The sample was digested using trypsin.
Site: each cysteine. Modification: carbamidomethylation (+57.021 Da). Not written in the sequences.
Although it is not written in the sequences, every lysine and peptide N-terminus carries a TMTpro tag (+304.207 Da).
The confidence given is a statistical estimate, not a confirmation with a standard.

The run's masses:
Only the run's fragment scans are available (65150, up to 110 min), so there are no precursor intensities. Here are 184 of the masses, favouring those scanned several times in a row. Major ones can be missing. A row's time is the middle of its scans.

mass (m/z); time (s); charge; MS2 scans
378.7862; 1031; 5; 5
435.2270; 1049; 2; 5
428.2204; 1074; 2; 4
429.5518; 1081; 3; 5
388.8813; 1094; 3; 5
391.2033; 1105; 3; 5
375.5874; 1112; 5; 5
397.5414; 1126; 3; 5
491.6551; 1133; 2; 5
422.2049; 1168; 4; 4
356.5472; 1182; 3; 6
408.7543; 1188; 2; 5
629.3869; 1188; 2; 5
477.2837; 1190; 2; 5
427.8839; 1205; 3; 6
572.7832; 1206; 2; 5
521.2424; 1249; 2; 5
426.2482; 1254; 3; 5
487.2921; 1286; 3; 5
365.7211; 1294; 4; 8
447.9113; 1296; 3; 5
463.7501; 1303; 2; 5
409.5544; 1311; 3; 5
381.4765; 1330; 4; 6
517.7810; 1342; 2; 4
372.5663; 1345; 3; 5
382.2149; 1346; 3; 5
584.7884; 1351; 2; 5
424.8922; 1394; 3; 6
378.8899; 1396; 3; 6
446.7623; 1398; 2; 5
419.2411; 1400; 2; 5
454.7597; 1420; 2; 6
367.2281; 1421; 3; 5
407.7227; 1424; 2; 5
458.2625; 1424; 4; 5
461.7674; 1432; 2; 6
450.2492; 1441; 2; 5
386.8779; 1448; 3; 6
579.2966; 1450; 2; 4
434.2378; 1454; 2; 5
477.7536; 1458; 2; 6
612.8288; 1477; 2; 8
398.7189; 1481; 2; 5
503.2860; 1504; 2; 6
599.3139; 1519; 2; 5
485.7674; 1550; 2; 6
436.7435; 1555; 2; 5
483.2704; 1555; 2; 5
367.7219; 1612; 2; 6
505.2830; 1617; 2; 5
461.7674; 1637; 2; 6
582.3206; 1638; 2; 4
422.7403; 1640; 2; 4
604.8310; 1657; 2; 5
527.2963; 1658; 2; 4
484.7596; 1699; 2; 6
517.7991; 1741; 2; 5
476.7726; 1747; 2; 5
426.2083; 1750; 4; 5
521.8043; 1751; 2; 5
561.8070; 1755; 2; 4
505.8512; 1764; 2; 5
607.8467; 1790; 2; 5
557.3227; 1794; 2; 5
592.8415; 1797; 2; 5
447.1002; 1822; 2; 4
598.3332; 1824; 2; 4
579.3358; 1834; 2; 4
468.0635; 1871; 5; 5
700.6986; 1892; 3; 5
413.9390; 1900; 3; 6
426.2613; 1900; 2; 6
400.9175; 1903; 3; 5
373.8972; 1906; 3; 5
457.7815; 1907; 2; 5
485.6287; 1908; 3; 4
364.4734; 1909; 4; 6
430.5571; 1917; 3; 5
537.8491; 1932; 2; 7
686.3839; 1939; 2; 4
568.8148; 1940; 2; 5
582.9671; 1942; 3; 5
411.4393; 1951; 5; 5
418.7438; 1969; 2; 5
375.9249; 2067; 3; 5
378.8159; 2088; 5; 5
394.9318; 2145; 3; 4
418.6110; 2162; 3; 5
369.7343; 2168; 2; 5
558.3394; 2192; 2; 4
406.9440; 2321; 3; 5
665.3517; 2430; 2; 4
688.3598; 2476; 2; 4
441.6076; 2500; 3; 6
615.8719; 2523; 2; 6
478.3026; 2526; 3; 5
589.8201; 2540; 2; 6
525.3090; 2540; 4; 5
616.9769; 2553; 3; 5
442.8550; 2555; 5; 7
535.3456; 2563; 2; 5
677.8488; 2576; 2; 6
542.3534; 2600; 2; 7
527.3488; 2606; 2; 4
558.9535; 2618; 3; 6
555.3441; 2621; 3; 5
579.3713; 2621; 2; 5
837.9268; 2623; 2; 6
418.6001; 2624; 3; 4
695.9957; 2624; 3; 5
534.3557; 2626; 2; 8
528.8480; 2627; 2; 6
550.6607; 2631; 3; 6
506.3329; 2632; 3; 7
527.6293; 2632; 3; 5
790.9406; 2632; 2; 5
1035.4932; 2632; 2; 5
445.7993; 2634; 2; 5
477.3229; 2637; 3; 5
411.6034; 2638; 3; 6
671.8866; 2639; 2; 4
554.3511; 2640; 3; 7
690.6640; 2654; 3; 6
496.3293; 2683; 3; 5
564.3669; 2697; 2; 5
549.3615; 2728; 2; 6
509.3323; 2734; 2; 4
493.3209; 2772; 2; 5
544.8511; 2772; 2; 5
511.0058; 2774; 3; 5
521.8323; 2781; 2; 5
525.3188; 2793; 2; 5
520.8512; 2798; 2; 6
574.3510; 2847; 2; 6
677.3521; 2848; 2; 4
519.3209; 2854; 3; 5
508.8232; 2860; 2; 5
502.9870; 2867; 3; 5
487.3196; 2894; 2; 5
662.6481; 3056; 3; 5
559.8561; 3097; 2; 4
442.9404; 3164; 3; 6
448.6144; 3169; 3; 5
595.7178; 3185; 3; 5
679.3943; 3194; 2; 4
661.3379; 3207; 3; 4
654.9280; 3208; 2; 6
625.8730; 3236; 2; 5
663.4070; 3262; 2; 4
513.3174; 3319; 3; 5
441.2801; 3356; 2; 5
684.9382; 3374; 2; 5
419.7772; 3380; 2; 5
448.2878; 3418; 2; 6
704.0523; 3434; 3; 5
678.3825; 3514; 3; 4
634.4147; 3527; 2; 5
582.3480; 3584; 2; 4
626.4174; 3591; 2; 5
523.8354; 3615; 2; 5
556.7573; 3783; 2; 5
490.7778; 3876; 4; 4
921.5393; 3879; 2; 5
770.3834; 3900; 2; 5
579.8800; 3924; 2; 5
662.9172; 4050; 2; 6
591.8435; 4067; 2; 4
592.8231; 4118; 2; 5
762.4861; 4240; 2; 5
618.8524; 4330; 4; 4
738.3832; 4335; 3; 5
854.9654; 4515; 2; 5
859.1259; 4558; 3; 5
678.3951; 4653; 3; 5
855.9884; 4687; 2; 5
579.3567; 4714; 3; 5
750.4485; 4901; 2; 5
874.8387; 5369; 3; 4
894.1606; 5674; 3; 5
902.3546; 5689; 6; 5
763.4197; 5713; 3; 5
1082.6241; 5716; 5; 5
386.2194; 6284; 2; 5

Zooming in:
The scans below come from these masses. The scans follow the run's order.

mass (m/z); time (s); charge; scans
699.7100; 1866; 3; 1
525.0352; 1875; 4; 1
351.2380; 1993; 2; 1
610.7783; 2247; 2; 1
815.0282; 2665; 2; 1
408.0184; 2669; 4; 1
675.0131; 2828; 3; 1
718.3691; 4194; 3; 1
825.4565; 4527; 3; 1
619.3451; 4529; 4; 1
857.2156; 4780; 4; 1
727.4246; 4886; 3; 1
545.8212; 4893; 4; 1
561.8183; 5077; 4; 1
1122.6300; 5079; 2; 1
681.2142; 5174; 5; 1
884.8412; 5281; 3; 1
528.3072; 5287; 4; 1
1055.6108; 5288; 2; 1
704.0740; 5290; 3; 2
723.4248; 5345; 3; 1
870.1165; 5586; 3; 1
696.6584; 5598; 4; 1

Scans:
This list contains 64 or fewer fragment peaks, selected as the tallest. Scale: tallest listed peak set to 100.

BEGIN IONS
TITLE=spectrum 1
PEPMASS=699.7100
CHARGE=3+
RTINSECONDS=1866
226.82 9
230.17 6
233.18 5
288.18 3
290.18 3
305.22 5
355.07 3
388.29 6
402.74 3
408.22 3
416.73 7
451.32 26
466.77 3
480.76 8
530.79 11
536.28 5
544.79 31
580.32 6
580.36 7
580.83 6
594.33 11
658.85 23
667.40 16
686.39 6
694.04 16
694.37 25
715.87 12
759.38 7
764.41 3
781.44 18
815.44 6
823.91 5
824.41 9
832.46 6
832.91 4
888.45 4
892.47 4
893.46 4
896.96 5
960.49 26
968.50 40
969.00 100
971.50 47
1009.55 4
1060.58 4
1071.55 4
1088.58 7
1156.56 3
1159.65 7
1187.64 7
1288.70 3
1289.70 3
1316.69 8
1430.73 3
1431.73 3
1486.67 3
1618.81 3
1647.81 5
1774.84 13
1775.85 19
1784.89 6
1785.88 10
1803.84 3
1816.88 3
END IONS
Proposed peptides:
  NRQEQQVENSEK (99%)
Fragment assignments: y1 (451.32); y2 (580.36); y3 (667.40); y4 (781.44); y6 (1009.55); b2 2+ (288.18); b4 (832.46); b4 2+ (416.73); b5 2+ (480.76); b6 (1088.58); b6 2+ (544.79); b7 (1187.64); b7 2+ (594.33); b8 (1316.69); b8 2+ (658.85); b9 (1430.73); b9 2+ (715.87); b10 2+ (759.38); b11 2+ (823.91); y4-NH3 (764.41); y5-H2O (892.47); y5-NH3 (893.46); b3-NH3 (686.39); b4-NH3 (815.44); b4-NH3 2+ (408.22); b6-NH3 (1071.55); b6-NH3 2+ (536.28); a6 (1060.58); a7 (1159.65); a8 (1288.70); p-NH3 3+ (694.04); tag ion (305.22); p-NH3 3+ 13C (694.37); b11 2+ 13C (824.41); a8 13C (1289.70); b9 13C (1431.73)

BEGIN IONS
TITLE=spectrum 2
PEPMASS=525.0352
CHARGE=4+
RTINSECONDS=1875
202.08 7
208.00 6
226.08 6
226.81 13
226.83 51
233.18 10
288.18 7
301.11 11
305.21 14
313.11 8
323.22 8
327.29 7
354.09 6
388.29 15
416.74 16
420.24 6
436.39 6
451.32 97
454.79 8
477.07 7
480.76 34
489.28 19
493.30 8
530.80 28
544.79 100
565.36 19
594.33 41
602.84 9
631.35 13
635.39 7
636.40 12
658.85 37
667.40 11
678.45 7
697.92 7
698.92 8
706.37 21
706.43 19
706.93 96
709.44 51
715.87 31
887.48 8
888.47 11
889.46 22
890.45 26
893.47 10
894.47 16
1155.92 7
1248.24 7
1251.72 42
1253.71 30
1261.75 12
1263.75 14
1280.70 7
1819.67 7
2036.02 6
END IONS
Same neutral mass as scan 1, at another charge and at about the same time. Shared peaks include that scan's b4 2+, b5 2+, b6 2+, b7 2+, b8 2+, b9 2+, y1 and y3.
Proposed peptides:
  NRQEQQVENSEK (99%)
Fragment assignments: y1 (451.32); y3 (667.40); b2 2+ (288.18); b4 2+ (416.74); b5 2+ (480.76); b6 2+ (544.79); b7 2+ (594.33); b8 2+ (658.85); b9 2+ (715.87); tag ion (305.21)

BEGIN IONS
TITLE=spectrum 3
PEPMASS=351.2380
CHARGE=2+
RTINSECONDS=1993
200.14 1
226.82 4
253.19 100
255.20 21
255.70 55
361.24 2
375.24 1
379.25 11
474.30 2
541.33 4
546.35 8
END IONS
Proposed peptides: not identified

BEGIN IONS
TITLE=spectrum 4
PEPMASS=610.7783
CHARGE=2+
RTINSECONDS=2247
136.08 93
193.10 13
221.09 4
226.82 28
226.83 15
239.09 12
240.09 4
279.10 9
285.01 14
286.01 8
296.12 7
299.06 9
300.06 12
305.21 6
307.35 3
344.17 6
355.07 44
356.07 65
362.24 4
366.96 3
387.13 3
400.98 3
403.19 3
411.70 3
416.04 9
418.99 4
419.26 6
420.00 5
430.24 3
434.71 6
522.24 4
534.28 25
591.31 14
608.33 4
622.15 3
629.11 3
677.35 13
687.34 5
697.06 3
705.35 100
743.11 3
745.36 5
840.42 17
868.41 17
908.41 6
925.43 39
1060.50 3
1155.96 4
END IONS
Proposed peptides:
  GGDGNYGYN (99%)
Fragment assignments: y2 (296.12); b1 (362.24); b2 (419.26); b3 (534.28); b4 (591.31); b5 (705.35); b6 (868.41); b7 (925.43); y2-NH3 (279.10); b5-H2O (687.34); b7-NH3 (908.41); a5 (677.35); a6 (840.42); int(YG-CO) (193.10); int(YG) (221.09); imm Y (136.08); tag ion (305.21)

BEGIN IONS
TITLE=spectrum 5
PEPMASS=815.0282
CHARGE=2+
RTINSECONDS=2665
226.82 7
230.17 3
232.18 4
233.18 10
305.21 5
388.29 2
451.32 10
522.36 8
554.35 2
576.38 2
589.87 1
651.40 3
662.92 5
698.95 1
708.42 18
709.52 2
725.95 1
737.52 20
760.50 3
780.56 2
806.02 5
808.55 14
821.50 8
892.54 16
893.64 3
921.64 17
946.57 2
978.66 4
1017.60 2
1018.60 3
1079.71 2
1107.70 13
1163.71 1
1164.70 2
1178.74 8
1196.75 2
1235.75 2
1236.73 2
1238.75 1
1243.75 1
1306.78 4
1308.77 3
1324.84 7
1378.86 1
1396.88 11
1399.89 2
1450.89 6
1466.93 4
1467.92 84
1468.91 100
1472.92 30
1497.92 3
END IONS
Proposed peptides:
  KAIGEAK (99%)
Fragment assignments: y1 (451.32); y2 (522.36); y3 (651.40); y4 (708.42); y5 (821.50); y6 (892.54); b1 (737.52); b2 (808.55); b3 (921.64); b4 (978.66); b5 (1107.70); b5 2+ (554.35); b6 (1178.74); b6 2+ (589.87); a1 (709.52); a2 (780.56); a3 (893.64); a5 (1079.71); p-H2O 2+ (806.02); tag ion (305.21)

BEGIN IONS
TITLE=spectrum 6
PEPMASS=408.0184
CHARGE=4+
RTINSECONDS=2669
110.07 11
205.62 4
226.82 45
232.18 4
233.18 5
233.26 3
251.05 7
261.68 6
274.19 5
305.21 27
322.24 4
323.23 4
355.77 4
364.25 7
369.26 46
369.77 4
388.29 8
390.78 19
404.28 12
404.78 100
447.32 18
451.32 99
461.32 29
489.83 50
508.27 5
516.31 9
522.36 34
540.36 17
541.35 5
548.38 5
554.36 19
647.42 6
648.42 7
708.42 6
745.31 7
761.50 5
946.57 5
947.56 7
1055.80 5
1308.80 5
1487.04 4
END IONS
The same neutral mass as scan 5, at another charge and at about the same time. Recurring here: that scan's b5 2+, y1, y2 and y4.
Proposed peptides:
  KAIGEAK (99%)
Fragment assignments: y1 (451.32); y2 (522.36); y2 2+ (261.68); y4 (708.42); b1 2+ (369.26); b2 2+ (404.78); b3 2+ (461.32); b4 2+ (489.83); b5 2+ (554.36); tag ion (305.21)

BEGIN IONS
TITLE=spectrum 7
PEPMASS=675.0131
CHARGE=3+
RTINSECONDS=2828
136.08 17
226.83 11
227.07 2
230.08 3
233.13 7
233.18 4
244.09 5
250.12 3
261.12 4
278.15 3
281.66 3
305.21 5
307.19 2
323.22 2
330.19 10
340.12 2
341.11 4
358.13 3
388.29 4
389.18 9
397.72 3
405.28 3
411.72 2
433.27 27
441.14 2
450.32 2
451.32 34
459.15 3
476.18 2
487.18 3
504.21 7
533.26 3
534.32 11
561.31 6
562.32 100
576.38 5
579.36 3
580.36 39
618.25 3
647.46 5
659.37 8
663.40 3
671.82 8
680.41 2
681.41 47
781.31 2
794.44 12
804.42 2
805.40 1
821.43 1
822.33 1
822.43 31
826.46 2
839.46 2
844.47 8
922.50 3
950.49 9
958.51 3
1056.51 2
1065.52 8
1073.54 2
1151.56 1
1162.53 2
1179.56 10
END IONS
Proposed peptides:
  QEPYQDNYTEK (99%)
Fragment assignments: y1 (451.32); y2 (580.36); y3 (681.41); y4 (844.47); y5 (958.51); y6 (1073.54); b1 (433.27); b2 (562.32); b3 (659.37); b4 (822.43); b5 (950.49); b6 (1065.52); b7 (1179.56); y3-H2O (663.40); y4-H2O (826.46); y6-NH3 (1056.51); b4-H2O (804.42); b4-NH3 (805.40); b7-NH3 (1162.53); a1 (405.28); a2 (534.32); a4 (794.44); a5 (922.50); a7 (1151.56); int(DN) (230.08); int(PY-CO) (233.13); int(QD) (244.09); int(PY) (261.12); int(QDN) (358.13); int(PYQ) (389.18); int(PYQD) (504.21); int(PYQDN) (618.25); int(PYQDNY) (781.31); imm Y (136.08); tag ion (305.21)

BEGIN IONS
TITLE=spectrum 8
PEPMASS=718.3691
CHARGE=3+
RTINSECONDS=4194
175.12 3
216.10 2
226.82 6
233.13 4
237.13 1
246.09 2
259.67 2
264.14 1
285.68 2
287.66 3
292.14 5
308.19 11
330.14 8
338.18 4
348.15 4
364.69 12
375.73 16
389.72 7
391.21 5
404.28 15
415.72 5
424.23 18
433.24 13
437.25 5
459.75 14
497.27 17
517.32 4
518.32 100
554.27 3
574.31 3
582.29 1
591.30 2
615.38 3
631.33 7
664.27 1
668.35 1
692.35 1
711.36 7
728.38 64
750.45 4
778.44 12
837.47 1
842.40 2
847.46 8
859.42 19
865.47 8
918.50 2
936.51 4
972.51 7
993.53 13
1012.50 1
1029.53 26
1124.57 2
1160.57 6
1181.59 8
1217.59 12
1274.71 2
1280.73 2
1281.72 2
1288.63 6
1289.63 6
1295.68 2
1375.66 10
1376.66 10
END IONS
Proposed peptides:
  VNPYSAGMGLMPGHVYR (99%)
Fragment assignments: y1 (175.12); y2 (338.18); y3 (437.25); y4 (574.31); y4 2+ (287.66); y5 (631.33); y6 (728.38); y6 2+ (364.69); y7 (859.42); y8 (972.51); y9 (1029.53); y10 (1160.57); y11 (1217.59); y12 (1288.63); y13 (1375.66); b1 (404.28); b2 (518.32); b3 (615.38); b4 (778.44); b5 (865.47); b6 (936.51); b7 (993.53); b8 (1124.57); b9 (1181.59); y6-NH3 (711.36); y7-NH3 (842.40); y9-NH3 (1012.50); b5-H2O (847.46); b6-H2O (918.50); a4 (750.45); a5 (837.47); int(SAG) (216.10); int(HV) (237.13); int(GMG) (246.09); int(PGH) (292.14); int(PYS-H2O) (330.14); int(PYS) (348.15); int(PGHV) (391.21); int(PGHVY) (554.27); y12 13C (1289.63); y13 13C (1376.66)

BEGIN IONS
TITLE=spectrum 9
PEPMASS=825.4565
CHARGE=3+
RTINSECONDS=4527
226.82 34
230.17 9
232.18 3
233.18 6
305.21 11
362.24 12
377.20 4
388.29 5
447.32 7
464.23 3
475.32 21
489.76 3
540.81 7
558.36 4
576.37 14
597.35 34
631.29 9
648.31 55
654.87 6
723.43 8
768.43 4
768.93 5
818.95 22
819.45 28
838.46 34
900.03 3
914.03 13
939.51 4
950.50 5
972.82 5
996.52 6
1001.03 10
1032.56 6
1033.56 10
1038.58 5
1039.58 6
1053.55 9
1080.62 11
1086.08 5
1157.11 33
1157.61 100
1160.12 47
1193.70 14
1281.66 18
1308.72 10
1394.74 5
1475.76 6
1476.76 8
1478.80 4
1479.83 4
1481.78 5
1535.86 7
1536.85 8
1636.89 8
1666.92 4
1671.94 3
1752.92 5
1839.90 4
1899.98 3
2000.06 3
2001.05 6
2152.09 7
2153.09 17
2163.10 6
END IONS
Proposed peptides:
  GITFDTGGLDIKPSSAMR (99%)
Fragment assignments: y3 (377.20); y4 (464.23); y6 (648.31); y7 (1080.62); y7 2+ (540.81); y8 (1193.70); y8 2+ (597.35); y9 (1308.72); y9 2+ (654.87); y12 (1535.86); y12 2+ (768.43); y13 (1636.89); y13 2+ (818.95); y16 (2000.06); b1 (362.24); b2 (475.32); b3 (576.37); b4 (723.43); b5 (838.46); b6 (939.51); b7 (996.52); b8 (1053.55); b10 (1281.66); b11 (1394.74); b12 2+ (914.03); y6-NH3 (631.29); b3-H2O (558.36); a2 (447.32); p-H2O 3+ (819.45); tag ion (305.21); y12 2+ 13C (768.93); y12 13C (1536.85)

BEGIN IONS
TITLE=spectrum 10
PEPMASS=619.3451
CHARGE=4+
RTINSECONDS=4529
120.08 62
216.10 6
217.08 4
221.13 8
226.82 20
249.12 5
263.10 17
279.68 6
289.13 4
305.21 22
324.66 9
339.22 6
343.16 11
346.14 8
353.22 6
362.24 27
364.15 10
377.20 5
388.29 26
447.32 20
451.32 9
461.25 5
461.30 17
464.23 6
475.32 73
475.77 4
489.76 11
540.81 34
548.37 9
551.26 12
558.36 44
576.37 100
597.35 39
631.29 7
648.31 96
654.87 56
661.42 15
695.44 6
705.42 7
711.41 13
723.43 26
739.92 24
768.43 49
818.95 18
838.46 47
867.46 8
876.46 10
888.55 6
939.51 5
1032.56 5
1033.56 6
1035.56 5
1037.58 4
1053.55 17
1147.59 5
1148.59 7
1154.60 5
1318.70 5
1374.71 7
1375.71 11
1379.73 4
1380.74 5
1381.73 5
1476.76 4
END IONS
Same neutral mass as scan 9, in a different charge state and at about the same time. Recurring here: that scan's y3, y4, y6, y7 2+, y8 2+, y9 2+, y12 2+ and y13 2+.
Proposed peptides:
  GITFDTGGLDIKPSSAMR (99%)
Fragment assignments: y3 (377.20); y4 (464.23); y5 (551.26); y6 (648.31); y6 2+ (324.66); y7 2+ (540.81); y8 2+ (597.35); y9 2+ (654.87); y10 2+ (711.41); y11 2+ (739.92); y12 2+ (768.43); y13 2+ (818.95); y14 2+ (876.46); b1 (362.24); b2 (475.32); b3 (576.37); b4 (723.43); b5 (838.46); b6 (939.51); b8 (1053.55); y2-NH3 (289.13); y6-NH3 (631.29); y14-H2O 2+ (867.46); b3-H2O (558.36); b4-H2O (705.42); a2 (447.32); a3 (548.37); a4 (695.44); int(TGG) (216.10); int(DT) (217.08); int(TF-CO) (221.13); int(TF) (249.12); int(FD) (263.10); int(GGLD) (343.16); int(TFD-H2O) (346.14); int(TFD) (364.15); int(DIK) (661.42); imm F (120.08); tag ion (305.21)

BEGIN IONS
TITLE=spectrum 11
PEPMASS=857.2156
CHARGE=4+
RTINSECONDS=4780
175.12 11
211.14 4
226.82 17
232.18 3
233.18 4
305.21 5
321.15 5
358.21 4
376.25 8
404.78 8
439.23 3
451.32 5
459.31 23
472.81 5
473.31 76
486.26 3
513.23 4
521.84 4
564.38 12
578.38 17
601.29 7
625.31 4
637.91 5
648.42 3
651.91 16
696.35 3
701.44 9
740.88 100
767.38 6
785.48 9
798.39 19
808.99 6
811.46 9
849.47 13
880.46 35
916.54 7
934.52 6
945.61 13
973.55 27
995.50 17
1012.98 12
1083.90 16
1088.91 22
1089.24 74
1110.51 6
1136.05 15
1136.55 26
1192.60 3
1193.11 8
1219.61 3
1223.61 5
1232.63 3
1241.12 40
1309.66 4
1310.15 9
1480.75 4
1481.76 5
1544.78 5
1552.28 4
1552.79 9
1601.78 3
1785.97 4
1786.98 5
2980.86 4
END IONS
Proposed peptides:
  AKHPLFVTNVDDTRLDDIAAWTYR (99%)
Fragment assignments: y1 (175.12); y3 (439.23); y4 (625.31); y5 (696.35); y6 (767.38); y7 (880.46); y8 (995.50); y9 (1110.51); y10 (1223.61); y12 (1480.75); y12 2+ (740.88); y13 2+ (798.39); y17 2+ (1012.98); y19 2+ (1136.05); y20 2+ (1192.60); y21 2+ (1241.12); y22 2+ (1309.66); b1 (376.25); b2 2+ (404.78); b3 (945.61); b3 2+ (473.31); b4 2+ (521.84); b5 2+ (578.38); b6 2+ (651.91); b7 2+ (701.44); b9 2+ (808.99); b12 2+ (973.55); b17 3+ (849.47); b20 3+ (934.52); y2-NH3 (321.15); int(PL) (211.14); int(PLF) (358.21); int(DTRL) (486.26); tag ion (305.21); y19 2+ 13C (1136.55); y22 2+ 13C (1310.15); y12 13C (1481.76)

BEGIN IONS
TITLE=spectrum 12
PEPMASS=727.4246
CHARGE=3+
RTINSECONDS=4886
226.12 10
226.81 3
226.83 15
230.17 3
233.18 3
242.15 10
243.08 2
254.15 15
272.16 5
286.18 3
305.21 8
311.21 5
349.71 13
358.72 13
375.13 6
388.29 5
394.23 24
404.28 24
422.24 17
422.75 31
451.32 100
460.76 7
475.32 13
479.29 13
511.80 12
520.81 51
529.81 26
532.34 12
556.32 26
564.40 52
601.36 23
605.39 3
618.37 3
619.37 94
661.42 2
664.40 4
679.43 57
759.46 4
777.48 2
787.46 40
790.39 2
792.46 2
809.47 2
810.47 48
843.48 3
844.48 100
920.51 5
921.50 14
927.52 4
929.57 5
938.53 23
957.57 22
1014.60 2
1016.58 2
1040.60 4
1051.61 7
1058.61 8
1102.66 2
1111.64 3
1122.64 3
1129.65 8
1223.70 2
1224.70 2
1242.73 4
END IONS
Proposed peptides:
  VAGSPAGITALQMDIK (99%)
Fragment assignments: y1 (451.32); y2 (564.40); y3 (679.43); y4 (810.47); y5 (938.53); y6 (1051.61); y7 (1122.64); y8 (1223.70); b1 (404.28); b2 (475.32); b3 (532.34); b4 (619.37); b6 (787.46); b7 (844.48); b8 (957.57); b9 (1058.61); b10 (1129.65); b11 (1242.73); y3-H2O (661.42); y4-H2O (792.46); y5-H2O (920.51); y5-NH3 (921.50); y5-H2O 2+ (460.76); b4-H2O (601.36); b9-H2O (1040.60); b10-H2O (1111.64); a6 (759.46); a8 (929.57); int(PAG) (226.12); int(LQ) (242.15); int(GIT-H2O) (254.15); int(GIT) (272.16); int(ITA) (286.18); int(QMD) (375.13); tag ion (305.21); y8 13C (1224.70)

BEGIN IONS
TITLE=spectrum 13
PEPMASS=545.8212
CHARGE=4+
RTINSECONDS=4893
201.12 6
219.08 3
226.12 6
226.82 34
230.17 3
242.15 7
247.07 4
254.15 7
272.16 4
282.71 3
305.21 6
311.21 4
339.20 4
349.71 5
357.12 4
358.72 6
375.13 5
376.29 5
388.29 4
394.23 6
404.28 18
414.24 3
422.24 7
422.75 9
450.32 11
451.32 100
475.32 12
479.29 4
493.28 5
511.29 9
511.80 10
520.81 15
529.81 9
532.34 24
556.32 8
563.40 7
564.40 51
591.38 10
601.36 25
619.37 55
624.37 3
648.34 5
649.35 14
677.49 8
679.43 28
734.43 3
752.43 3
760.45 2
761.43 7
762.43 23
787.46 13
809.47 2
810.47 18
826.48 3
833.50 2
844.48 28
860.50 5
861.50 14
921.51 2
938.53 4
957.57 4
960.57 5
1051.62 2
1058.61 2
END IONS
The same neutral mass as scan 12, in a different charge state and at about the same time. Shared peaks include that scan's b8, b9, y1, y2, y3, y4, y5 and y6.
Proposed peptides:
  VAGSPAGITALQMDIK (99%)
Fragment assignments: y1 (451.32); y2 (564.40); y2 2+ (282.71); y3 (679.43); y4 (810.47); y5 (938.53); y6 (1051.62); b1 (404.28); b2 (475.32); b3 (532.34); b4 (619.37); b6 (787.46); b7 (844.48); b8 (957.57); b9 (1058.61); y5-NH3 (921.51); b4-H2O (601.36); b7-H2O (826.48); a1 (376.29); a4 (591.38); int(MD-CO) (219.08); int(PAG) (226.12); int(LQ) (242.15); int(MD) (247.07); int(GIT-H2O) (254.15); int(GIT) (272.16); int(PAGI) (339.20); int(QMD) (375.13); int(TALQ) (414.24); int(PAGITA) (511.29); tag ion (305.21)

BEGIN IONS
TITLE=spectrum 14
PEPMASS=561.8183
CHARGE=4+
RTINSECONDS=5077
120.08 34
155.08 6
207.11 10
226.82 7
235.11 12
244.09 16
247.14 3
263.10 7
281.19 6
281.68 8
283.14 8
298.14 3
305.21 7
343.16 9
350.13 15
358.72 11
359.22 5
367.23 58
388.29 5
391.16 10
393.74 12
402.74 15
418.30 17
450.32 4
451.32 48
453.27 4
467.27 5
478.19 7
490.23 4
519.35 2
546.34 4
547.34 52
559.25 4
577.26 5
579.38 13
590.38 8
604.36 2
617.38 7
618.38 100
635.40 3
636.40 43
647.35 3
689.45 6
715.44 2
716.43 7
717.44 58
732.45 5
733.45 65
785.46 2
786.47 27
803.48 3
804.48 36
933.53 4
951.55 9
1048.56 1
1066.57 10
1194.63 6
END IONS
Proposed peptides:
  LEAVSFDQVFAPGQK (99%)
Fragment assignments: y1 (451.32); y2 (579.38); y3 (636.40); y4 (733.45); y4 2+ (367.23); y5 2+ (402.74); b1 (418.30); b2 (547.34); b3 (618.38); b4 (717.44); b5 (804.48); b6 (951.55); b7 (1066.57); b8 (1194.63); y2-NH3 2+ (281.68); y4-H2O (715.44); y4-NH3 (716.43); y4-NH3 2+ (358.72); b5-H2O (786.47); b6-H2O (933.53); b7-H2O (1048.56); a2 (519.35); a3 (590.38); a4 (689.45); int(PG) (155.08); int(SF-CO) (207.11); int(SF) (235.11); int(DQ) (244.09); int(VF) (247.14); int(FD) (263.10); int(PGQ) (283.14); int(DQV) (343.16); int(SFD) (350.13); int(FDQ) (391.16); int(SFDQ) (478.19); int(FDQV) (490.23); imm F (120.08); tag ion (305.21)

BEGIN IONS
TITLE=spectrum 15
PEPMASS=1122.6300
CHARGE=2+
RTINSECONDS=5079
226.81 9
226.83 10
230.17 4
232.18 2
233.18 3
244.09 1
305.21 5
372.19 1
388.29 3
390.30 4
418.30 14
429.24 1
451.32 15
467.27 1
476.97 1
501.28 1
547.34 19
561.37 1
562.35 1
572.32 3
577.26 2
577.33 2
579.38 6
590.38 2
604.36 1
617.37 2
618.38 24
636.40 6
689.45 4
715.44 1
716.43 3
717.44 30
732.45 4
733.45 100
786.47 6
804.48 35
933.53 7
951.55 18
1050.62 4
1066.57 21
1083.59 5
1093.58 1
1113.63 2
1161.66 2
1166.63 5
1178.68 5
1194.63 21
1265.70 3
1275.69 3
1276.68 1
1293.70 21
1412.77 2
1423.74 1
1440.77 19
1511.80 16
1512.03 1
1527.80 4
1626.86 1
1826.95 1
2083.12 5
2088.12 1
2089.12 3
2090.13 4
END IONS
The same neutral mass as scan 14, in a different charge state and at about the same time. Shared peaks include that scan's b4, b5, b7, b8, y1, y2, y3 and y4.
Proposed peptides:
  LEAVSFDQVFAPGQK (99%)
Fragment assignments: y1 (451.32); y2 (579.38); y3 (636.40); y4 (733.45); y7 (1050.62); y8 (1178.68); y11 (1527.80); y12 (1626.86); y14 (1826.95); b1 (418.30); b2 (547.34); b3 (618.38); b4 (717.44); b5 (804.48); b7 (1066.57); b8 (1194.63); b9 (1293.70); b10 (1440.77); b11 (1511.80); y2-NH3 (562.35); y4-H2O (715.44); y4-NH3 (716.43); y8-NH3 (1161.66); b5-H2O (786.47); b6-H2O (933.53); b9-H2O (1275.69); b9-NH3 (1276.68); b10-NH3 (1423.74); a1 (390.30); a3 (590.38); a4 (689.45); a8 (1166.63); a9 (1265.70); a10 (1412.77); p-H2O 2+ (1113.63); int(DQ) (244.09); tag ion (305.21)

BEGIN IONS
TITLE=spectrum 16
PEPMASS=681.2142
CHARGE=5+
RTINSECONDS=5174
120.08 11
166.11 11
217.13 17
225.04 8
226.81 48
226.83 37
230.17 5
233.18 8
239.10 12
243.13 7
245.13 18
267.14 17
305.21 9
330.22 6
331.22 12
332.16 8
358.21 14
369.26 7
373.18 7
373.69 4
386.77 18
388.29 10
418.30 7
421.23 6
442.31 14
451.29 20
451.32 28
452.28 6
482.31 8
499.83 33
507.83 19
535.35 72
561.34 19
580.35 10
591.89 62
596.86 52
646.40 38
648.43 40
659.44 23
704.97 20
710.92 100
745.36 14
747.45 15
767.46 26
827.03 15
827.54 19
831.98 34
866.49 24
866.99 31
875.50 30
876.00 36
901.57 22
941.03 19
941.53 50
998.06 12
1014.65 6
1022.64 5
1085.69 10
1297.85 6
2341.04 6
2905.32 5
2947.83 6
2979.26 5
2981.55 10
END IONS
Proposed peptides:
  KPETGAVELESPFILLADKK (99%)
Fragment assignments: y1 (451.32); y2 2+ (442.31); y3 2+ (499.83); y4 2+ (535.35); y5 2+ (591.89); y6 2+ (648.43); y7 2+ (704.97); y9 2+ (827.03); b1 2+ (369.26); b3 2+ (482.31); b5 2+ (561.34); b6 2+ (596.86); b7 2+ (646.40); b8 2+ (710.92); b9 2+ (767.46); b10 2+ (831.98); b11 2+ (875.50); b11-H2O 2+ (866.49); b11-NH3 2+ (866.99); int(PF-CO) (217.13); int(EL) (243.13); int(PF) (245.13); int(SPF) (332.16); int(PFI) (358.21); imm F (120.08); tag ion (305.21); y9 2+ 13C (827.54); b11 2+ 13C (876.00)

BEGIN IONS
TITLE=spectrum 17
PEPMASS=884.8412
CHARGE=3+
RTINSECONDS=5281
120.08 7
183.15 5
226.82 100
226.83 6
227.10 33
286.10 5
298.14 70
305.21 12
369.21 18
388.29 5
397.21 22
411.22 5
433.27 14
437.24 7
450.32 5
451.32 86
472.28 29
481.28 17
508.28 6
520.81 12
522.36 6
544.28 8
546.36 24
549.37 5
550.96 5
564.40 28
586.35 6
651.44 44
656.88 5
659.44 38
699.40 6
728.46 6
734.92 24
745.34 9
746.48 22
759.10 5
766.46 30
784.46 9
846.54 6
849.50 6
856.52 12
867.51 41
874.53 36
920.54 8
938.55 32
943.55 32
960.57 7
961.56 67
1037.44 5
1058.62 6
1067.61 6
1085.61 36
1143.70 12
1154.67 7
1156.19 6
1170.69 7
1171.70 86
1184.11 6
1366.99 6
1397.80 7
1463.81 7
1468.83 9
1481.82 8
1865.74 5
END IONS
Proposed peptides:
  QLLSQSPLPEAVFATDSLK (99%)
Fragment assignments: y1 (451.32); y2 (564.40); y3 (651.44); y4 (766.46); y5 (867.51); y6 (938.55); y7 (1085.61); y11 (1481.82); b1 (433.27); b2 (546.36); b3 (659.44); b4 (746.48); b5 (874.53); b6 (961.56); b7 (1058.62); b8 (1171.70); b10 (1397.80); b11 (1468.83); y5-H2O (849.50); y6-H2O (920.54); y11-H2O (1463.81); b4-H2O (728.46); b5-H2O (856.52); b6-H2O (943.55); b8-NH3 (1154.67); a5 (846.54); a8 (1143.70); int(PE) (227.10); int(PEA) (298.14); int(PEAV) (397.21); int(LPEA) (411.22); int(PLPE) (437.24); int(PLPEA) (508.28); int(PEAVF) (544.28); imm F (120.08); tag ion (305.21)

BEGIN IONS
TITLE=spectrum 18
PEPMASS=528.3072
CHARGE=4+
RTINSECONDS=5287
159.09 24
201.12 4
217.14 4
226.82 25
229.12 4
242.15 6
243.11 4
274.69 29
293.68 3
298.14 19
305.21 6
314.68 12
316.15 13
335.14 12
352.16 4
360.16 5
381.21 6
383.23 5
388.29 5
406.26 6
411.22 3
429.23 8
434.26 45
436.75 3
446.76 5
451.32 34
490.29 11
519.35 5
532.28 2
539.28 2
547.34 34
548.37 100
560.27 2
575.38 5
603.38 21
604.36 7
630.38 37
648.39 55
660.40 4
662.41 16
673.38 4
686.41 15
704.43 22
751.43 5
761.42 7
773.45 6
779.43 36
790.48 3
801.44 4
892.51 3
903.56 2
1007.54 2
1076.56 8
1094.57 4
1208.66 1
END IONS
Proposed peptides:
  EITMLDSLLQNPK (99%)
Fragment assignments: y1 (451.32); y2 (548.37); y2 2+ (274.69); y3 (662.41); y4 (790.48); y5 (903.56); b1 (434.26); b2 (547.34); b3 (648.39); b4 (779.43); b5 (892.51); b6 (1007.54); b7 (1094.57); y4-NH3 (773.45); b3-H2O (630.38); b4-H2O (761.42); b7-H2O (1076.56); a1 (406.26); a2 (519.35); a4 (751.43); int(SL) (201.12); int(LD) (229.12); int(LQ) (242.15); int(QN) (243.11); int(LDS-H2O) (298.14); int(LDS) (316.15); int(MLD) (360.16); int(LDSL) (429.23); tag ion (305.21)

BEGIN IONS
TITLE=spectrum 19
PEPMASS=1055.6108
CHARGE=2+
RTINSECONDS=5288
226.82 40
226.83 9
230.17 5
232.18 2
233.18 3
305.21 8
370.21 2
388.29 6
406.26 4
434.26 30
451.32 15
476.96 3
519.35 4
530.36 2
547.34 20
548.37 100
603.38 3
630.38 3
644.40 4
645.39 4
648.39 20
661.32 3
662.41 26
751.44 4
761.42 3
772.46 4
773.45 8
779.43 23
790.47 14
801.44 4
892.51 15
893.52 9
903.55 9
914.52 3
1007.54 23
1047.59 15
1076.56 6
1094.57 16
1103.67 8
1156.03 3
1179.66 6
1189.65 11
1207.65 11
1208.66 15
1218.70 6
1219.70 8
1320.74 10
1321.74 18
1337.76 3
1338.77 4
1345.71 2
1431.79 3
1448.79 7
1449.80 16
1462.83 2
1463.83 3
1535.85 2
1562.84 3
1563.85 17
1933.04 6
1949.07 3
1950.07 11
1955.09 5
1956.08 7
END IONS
Same neutral mass as scan 18, at another charge and at about the same time. The peaks in common include scan 18's b5, b6, b7, y1, y2, y3, y4 and y5.
Proposed peptides:
  EITMLDSLLQNPK (99%)
Fragment assignments: y1 (451.32); y2 (548.37); y3 (662.41); y4 (790.47); y5 (903.55); y7 (1103.67); y8 (1218.70); y10 (1462.83); b1 (434.26); b2 (547.34); b3 (648.39); b4 (779.43); b5 (892.51); b6 (1007.54); b7 (1094.57); b8 (1207.65); b9 (1320.74); b10 (1448.79); b11 (1562.84); y2-H2O (530.36); y3-H2O (644.40); y3-NH3 (645.39); y4-H2O (772.46); y4-NH3 (773.45); b3-H2O (630.38); b4-H2O (761.42); b7-H2O (1076.56); b8-H2O (1189.65); b10-NH3 (1431.79); a1 (406.26); a2 (519.35); a4 (751.44); a8 (1179.66); tag ion (305.21); b8 13C (1208.66); y8 13C (1219.70); y10 13C (1463.83)

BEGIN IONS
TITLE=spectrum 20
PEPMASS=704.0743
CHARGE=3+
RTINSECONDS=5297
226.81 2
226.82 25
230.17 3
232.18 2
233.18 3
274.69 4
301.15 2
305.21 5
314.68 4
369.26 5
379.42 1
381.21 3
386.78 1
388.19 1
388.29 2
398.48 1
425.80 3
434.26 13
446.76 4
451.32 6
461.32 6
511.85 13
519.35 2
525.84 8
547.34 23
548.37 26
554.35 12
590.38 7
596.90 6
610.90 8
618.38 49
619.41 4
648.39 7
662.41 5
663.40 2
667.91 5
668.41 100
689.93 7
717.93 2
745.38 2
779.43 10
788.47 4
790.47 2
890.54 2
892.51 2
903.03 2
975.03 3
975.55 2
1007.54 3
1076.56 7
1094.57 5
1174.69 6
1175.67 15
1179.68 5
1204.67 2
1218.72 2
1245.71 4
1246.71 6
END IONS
The same neutral mass as scan 18, at another charge and at about the same time. Shared peaks include that scan's b5, b6, b7, y1, y2, y2 2+, y3 and y4.
Proposed peptides:
  EITMLDSLLQNPK (99%)
Fragment assignments: y1 (451.32); y2 (548.37); y2 2+ (274.69); y3 (662.41); y4 (790.47); y8 (1218.72); b1 (434.26); b2 (547.34); b3 (648.39); b4 (779.43); b5 (892.51); b6 (1007.54); b7 (1094.57); b7-H2O (1076.56); a2 (519.35); tag ion (305.21)

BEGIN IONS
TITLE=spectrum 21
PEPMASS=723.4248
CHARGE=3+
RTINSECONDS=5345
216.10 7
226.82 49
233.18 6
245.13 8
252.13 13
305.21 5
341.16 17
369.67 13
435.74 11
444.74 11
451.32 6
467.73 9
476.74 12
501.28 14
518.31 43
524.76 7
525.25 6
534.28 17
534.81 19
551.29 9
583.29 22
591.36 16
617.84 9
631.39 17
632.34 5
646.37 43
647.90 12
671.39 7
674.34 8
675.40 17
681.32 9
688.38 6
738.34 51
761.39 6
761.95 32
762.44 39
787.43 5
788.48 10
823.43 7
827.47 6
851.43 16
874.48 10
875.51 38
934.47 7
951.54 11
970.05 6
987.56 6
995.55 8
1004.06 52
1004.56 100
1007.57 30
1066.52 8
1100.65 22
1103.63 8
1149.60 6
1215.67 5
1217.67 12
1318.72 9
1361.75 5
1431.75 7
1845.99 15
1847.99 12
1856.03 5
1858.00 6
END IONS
Proposed peptides:
  KSEDLILDMLNIR (99%)
Fragment assignments: y5 (646.37); y6 (761.39); y7 (874.48); y8 (987.56); y9 (1100.65); y10 (1215.67); y12 (1431.75); b4 2+ (534.81); b5 2+ (591.36); b6 2+ (647.90); b8 2+ (761.95); b9 2+ (827.47); b10-NH3 2+ (875.51); tag ion (305.21)
Probable second peptide in the scan: NDM[Oxidation]GLTNVEIMIPFVR [z=3] - y4 (518.31); b2 (534.28); y5 (631.39); b3 (681.32); b4 (738.34); y6 (762.44); b5 (851.43); y8 (1004.56); b7 (1066.52); y9 (1103.63); y10 (1217.67); y11 (1318.72)

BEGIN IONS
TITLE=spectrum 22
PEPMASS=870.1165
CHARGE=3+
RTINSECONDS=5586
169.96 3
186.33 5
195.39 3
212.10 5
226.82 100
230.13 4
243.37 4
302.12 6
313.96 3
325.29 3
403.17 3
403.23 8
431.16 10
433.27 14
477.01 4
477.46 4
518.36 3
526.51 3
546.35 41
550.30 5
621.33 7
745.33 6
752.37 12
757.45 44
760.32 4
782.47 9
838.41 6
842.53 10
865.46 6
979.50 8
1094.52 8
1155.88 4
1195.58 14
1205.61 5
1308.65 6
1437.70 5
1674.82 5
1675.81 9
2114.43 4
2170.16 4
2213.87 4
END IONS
Proposed peptides:
  GALPNIPGM[Oxidation]ELTDNLMAFVER (99%)
Fragment assignments: y3 (403.23); y4 (550.30); y5 (621.33); y6 (752.37); y7 (865.46); y8 (979.50); y9 (1094.52); y10 (1195.58); y11 (1308.65); y12 (1437.70); b2 (433.27); b3 (546.35); b5 (757.45); y15-CH4SO (1674.82); a3 (518.36); int(PN) (212.10); int(PGM[Oxidation]) (302.12); int(PGM[Oxidation]E) (431.16)

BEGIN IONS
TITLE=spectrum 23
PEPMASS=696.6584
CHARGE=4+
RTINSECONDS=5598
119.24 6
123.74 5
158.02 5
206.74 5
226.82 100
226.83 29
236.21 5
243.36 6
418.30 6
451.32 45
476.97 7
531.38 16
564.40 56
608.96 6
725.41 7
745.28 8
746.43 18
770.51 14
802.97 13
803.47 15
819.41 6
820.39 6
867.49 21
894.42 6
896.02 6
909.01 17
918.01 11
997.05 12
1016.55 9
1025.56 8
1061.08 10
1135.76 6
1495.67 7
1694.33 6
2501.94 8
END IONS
Proposed peptides:
  LIPAAVEGGLHQ[Deamidated]IETASGAVLK (90%)
Fragment assignments: y1 (451.32); y2 (564.40); b1 (418.30); b2 (531.38); b5 (770.51); b12 2+ (746.43); b13 2+ (802.97); b14 2+ (867.49); b15 2+ (918.01); b17 2+ (997.05); b18 2+ (1025.56); b19 2+ (1061.08); b15-H2O 2+ (909.01); b18-H2O 2+ (1016.55); b13 2+ 13C (803.47)

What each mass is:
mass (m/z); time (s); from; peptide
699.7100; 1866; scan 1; NRQEQQVENSEK
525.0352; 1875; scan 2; NRQEQQVENSEK
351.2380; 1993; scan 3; unlabelled
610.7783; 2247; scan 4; GGDGNYGYN
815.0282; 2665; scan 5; KAIGEAK
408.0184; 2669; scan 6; KAIGEAK
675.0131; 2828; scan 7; QEPYQDNYTEK
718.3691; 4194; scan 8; VNPYSAGMGLMPGHVYR
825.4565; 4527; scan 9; GITFDTGGLDIKPSSAMR
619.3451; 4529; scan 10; GITFDTGGLDIKPSSAMR
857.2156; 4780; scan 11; AKHPLFVTNVDDTRLDDIAAWTYR
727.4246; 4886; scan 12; VAGSPAGITALQMDIK
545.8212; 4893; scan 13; VAGSPAGITALQMDIK
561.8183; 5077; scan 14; LEAVSFDQVFAPGQK
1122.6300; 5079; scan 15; LEAVSFDQVFAPGQK
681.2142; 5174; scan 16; KPETGAVELESPFILLADKK
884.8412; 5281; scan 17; QLLSQSPLPEAVFATDSLK
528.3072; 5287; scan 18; EITMLDSLLQNPK
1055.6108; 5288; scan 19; EITMLDSLLQNPK
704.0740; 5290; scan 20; EITMLDSLLQNPK
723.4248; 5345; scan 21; KSEDLILDMLNIR
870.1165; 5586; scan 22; GALPNIPGM[Oxidation]ELTDNLMAFVER
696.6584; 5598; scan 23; LIPAAVEGGLHQ[Deamidated]IETASGAVLK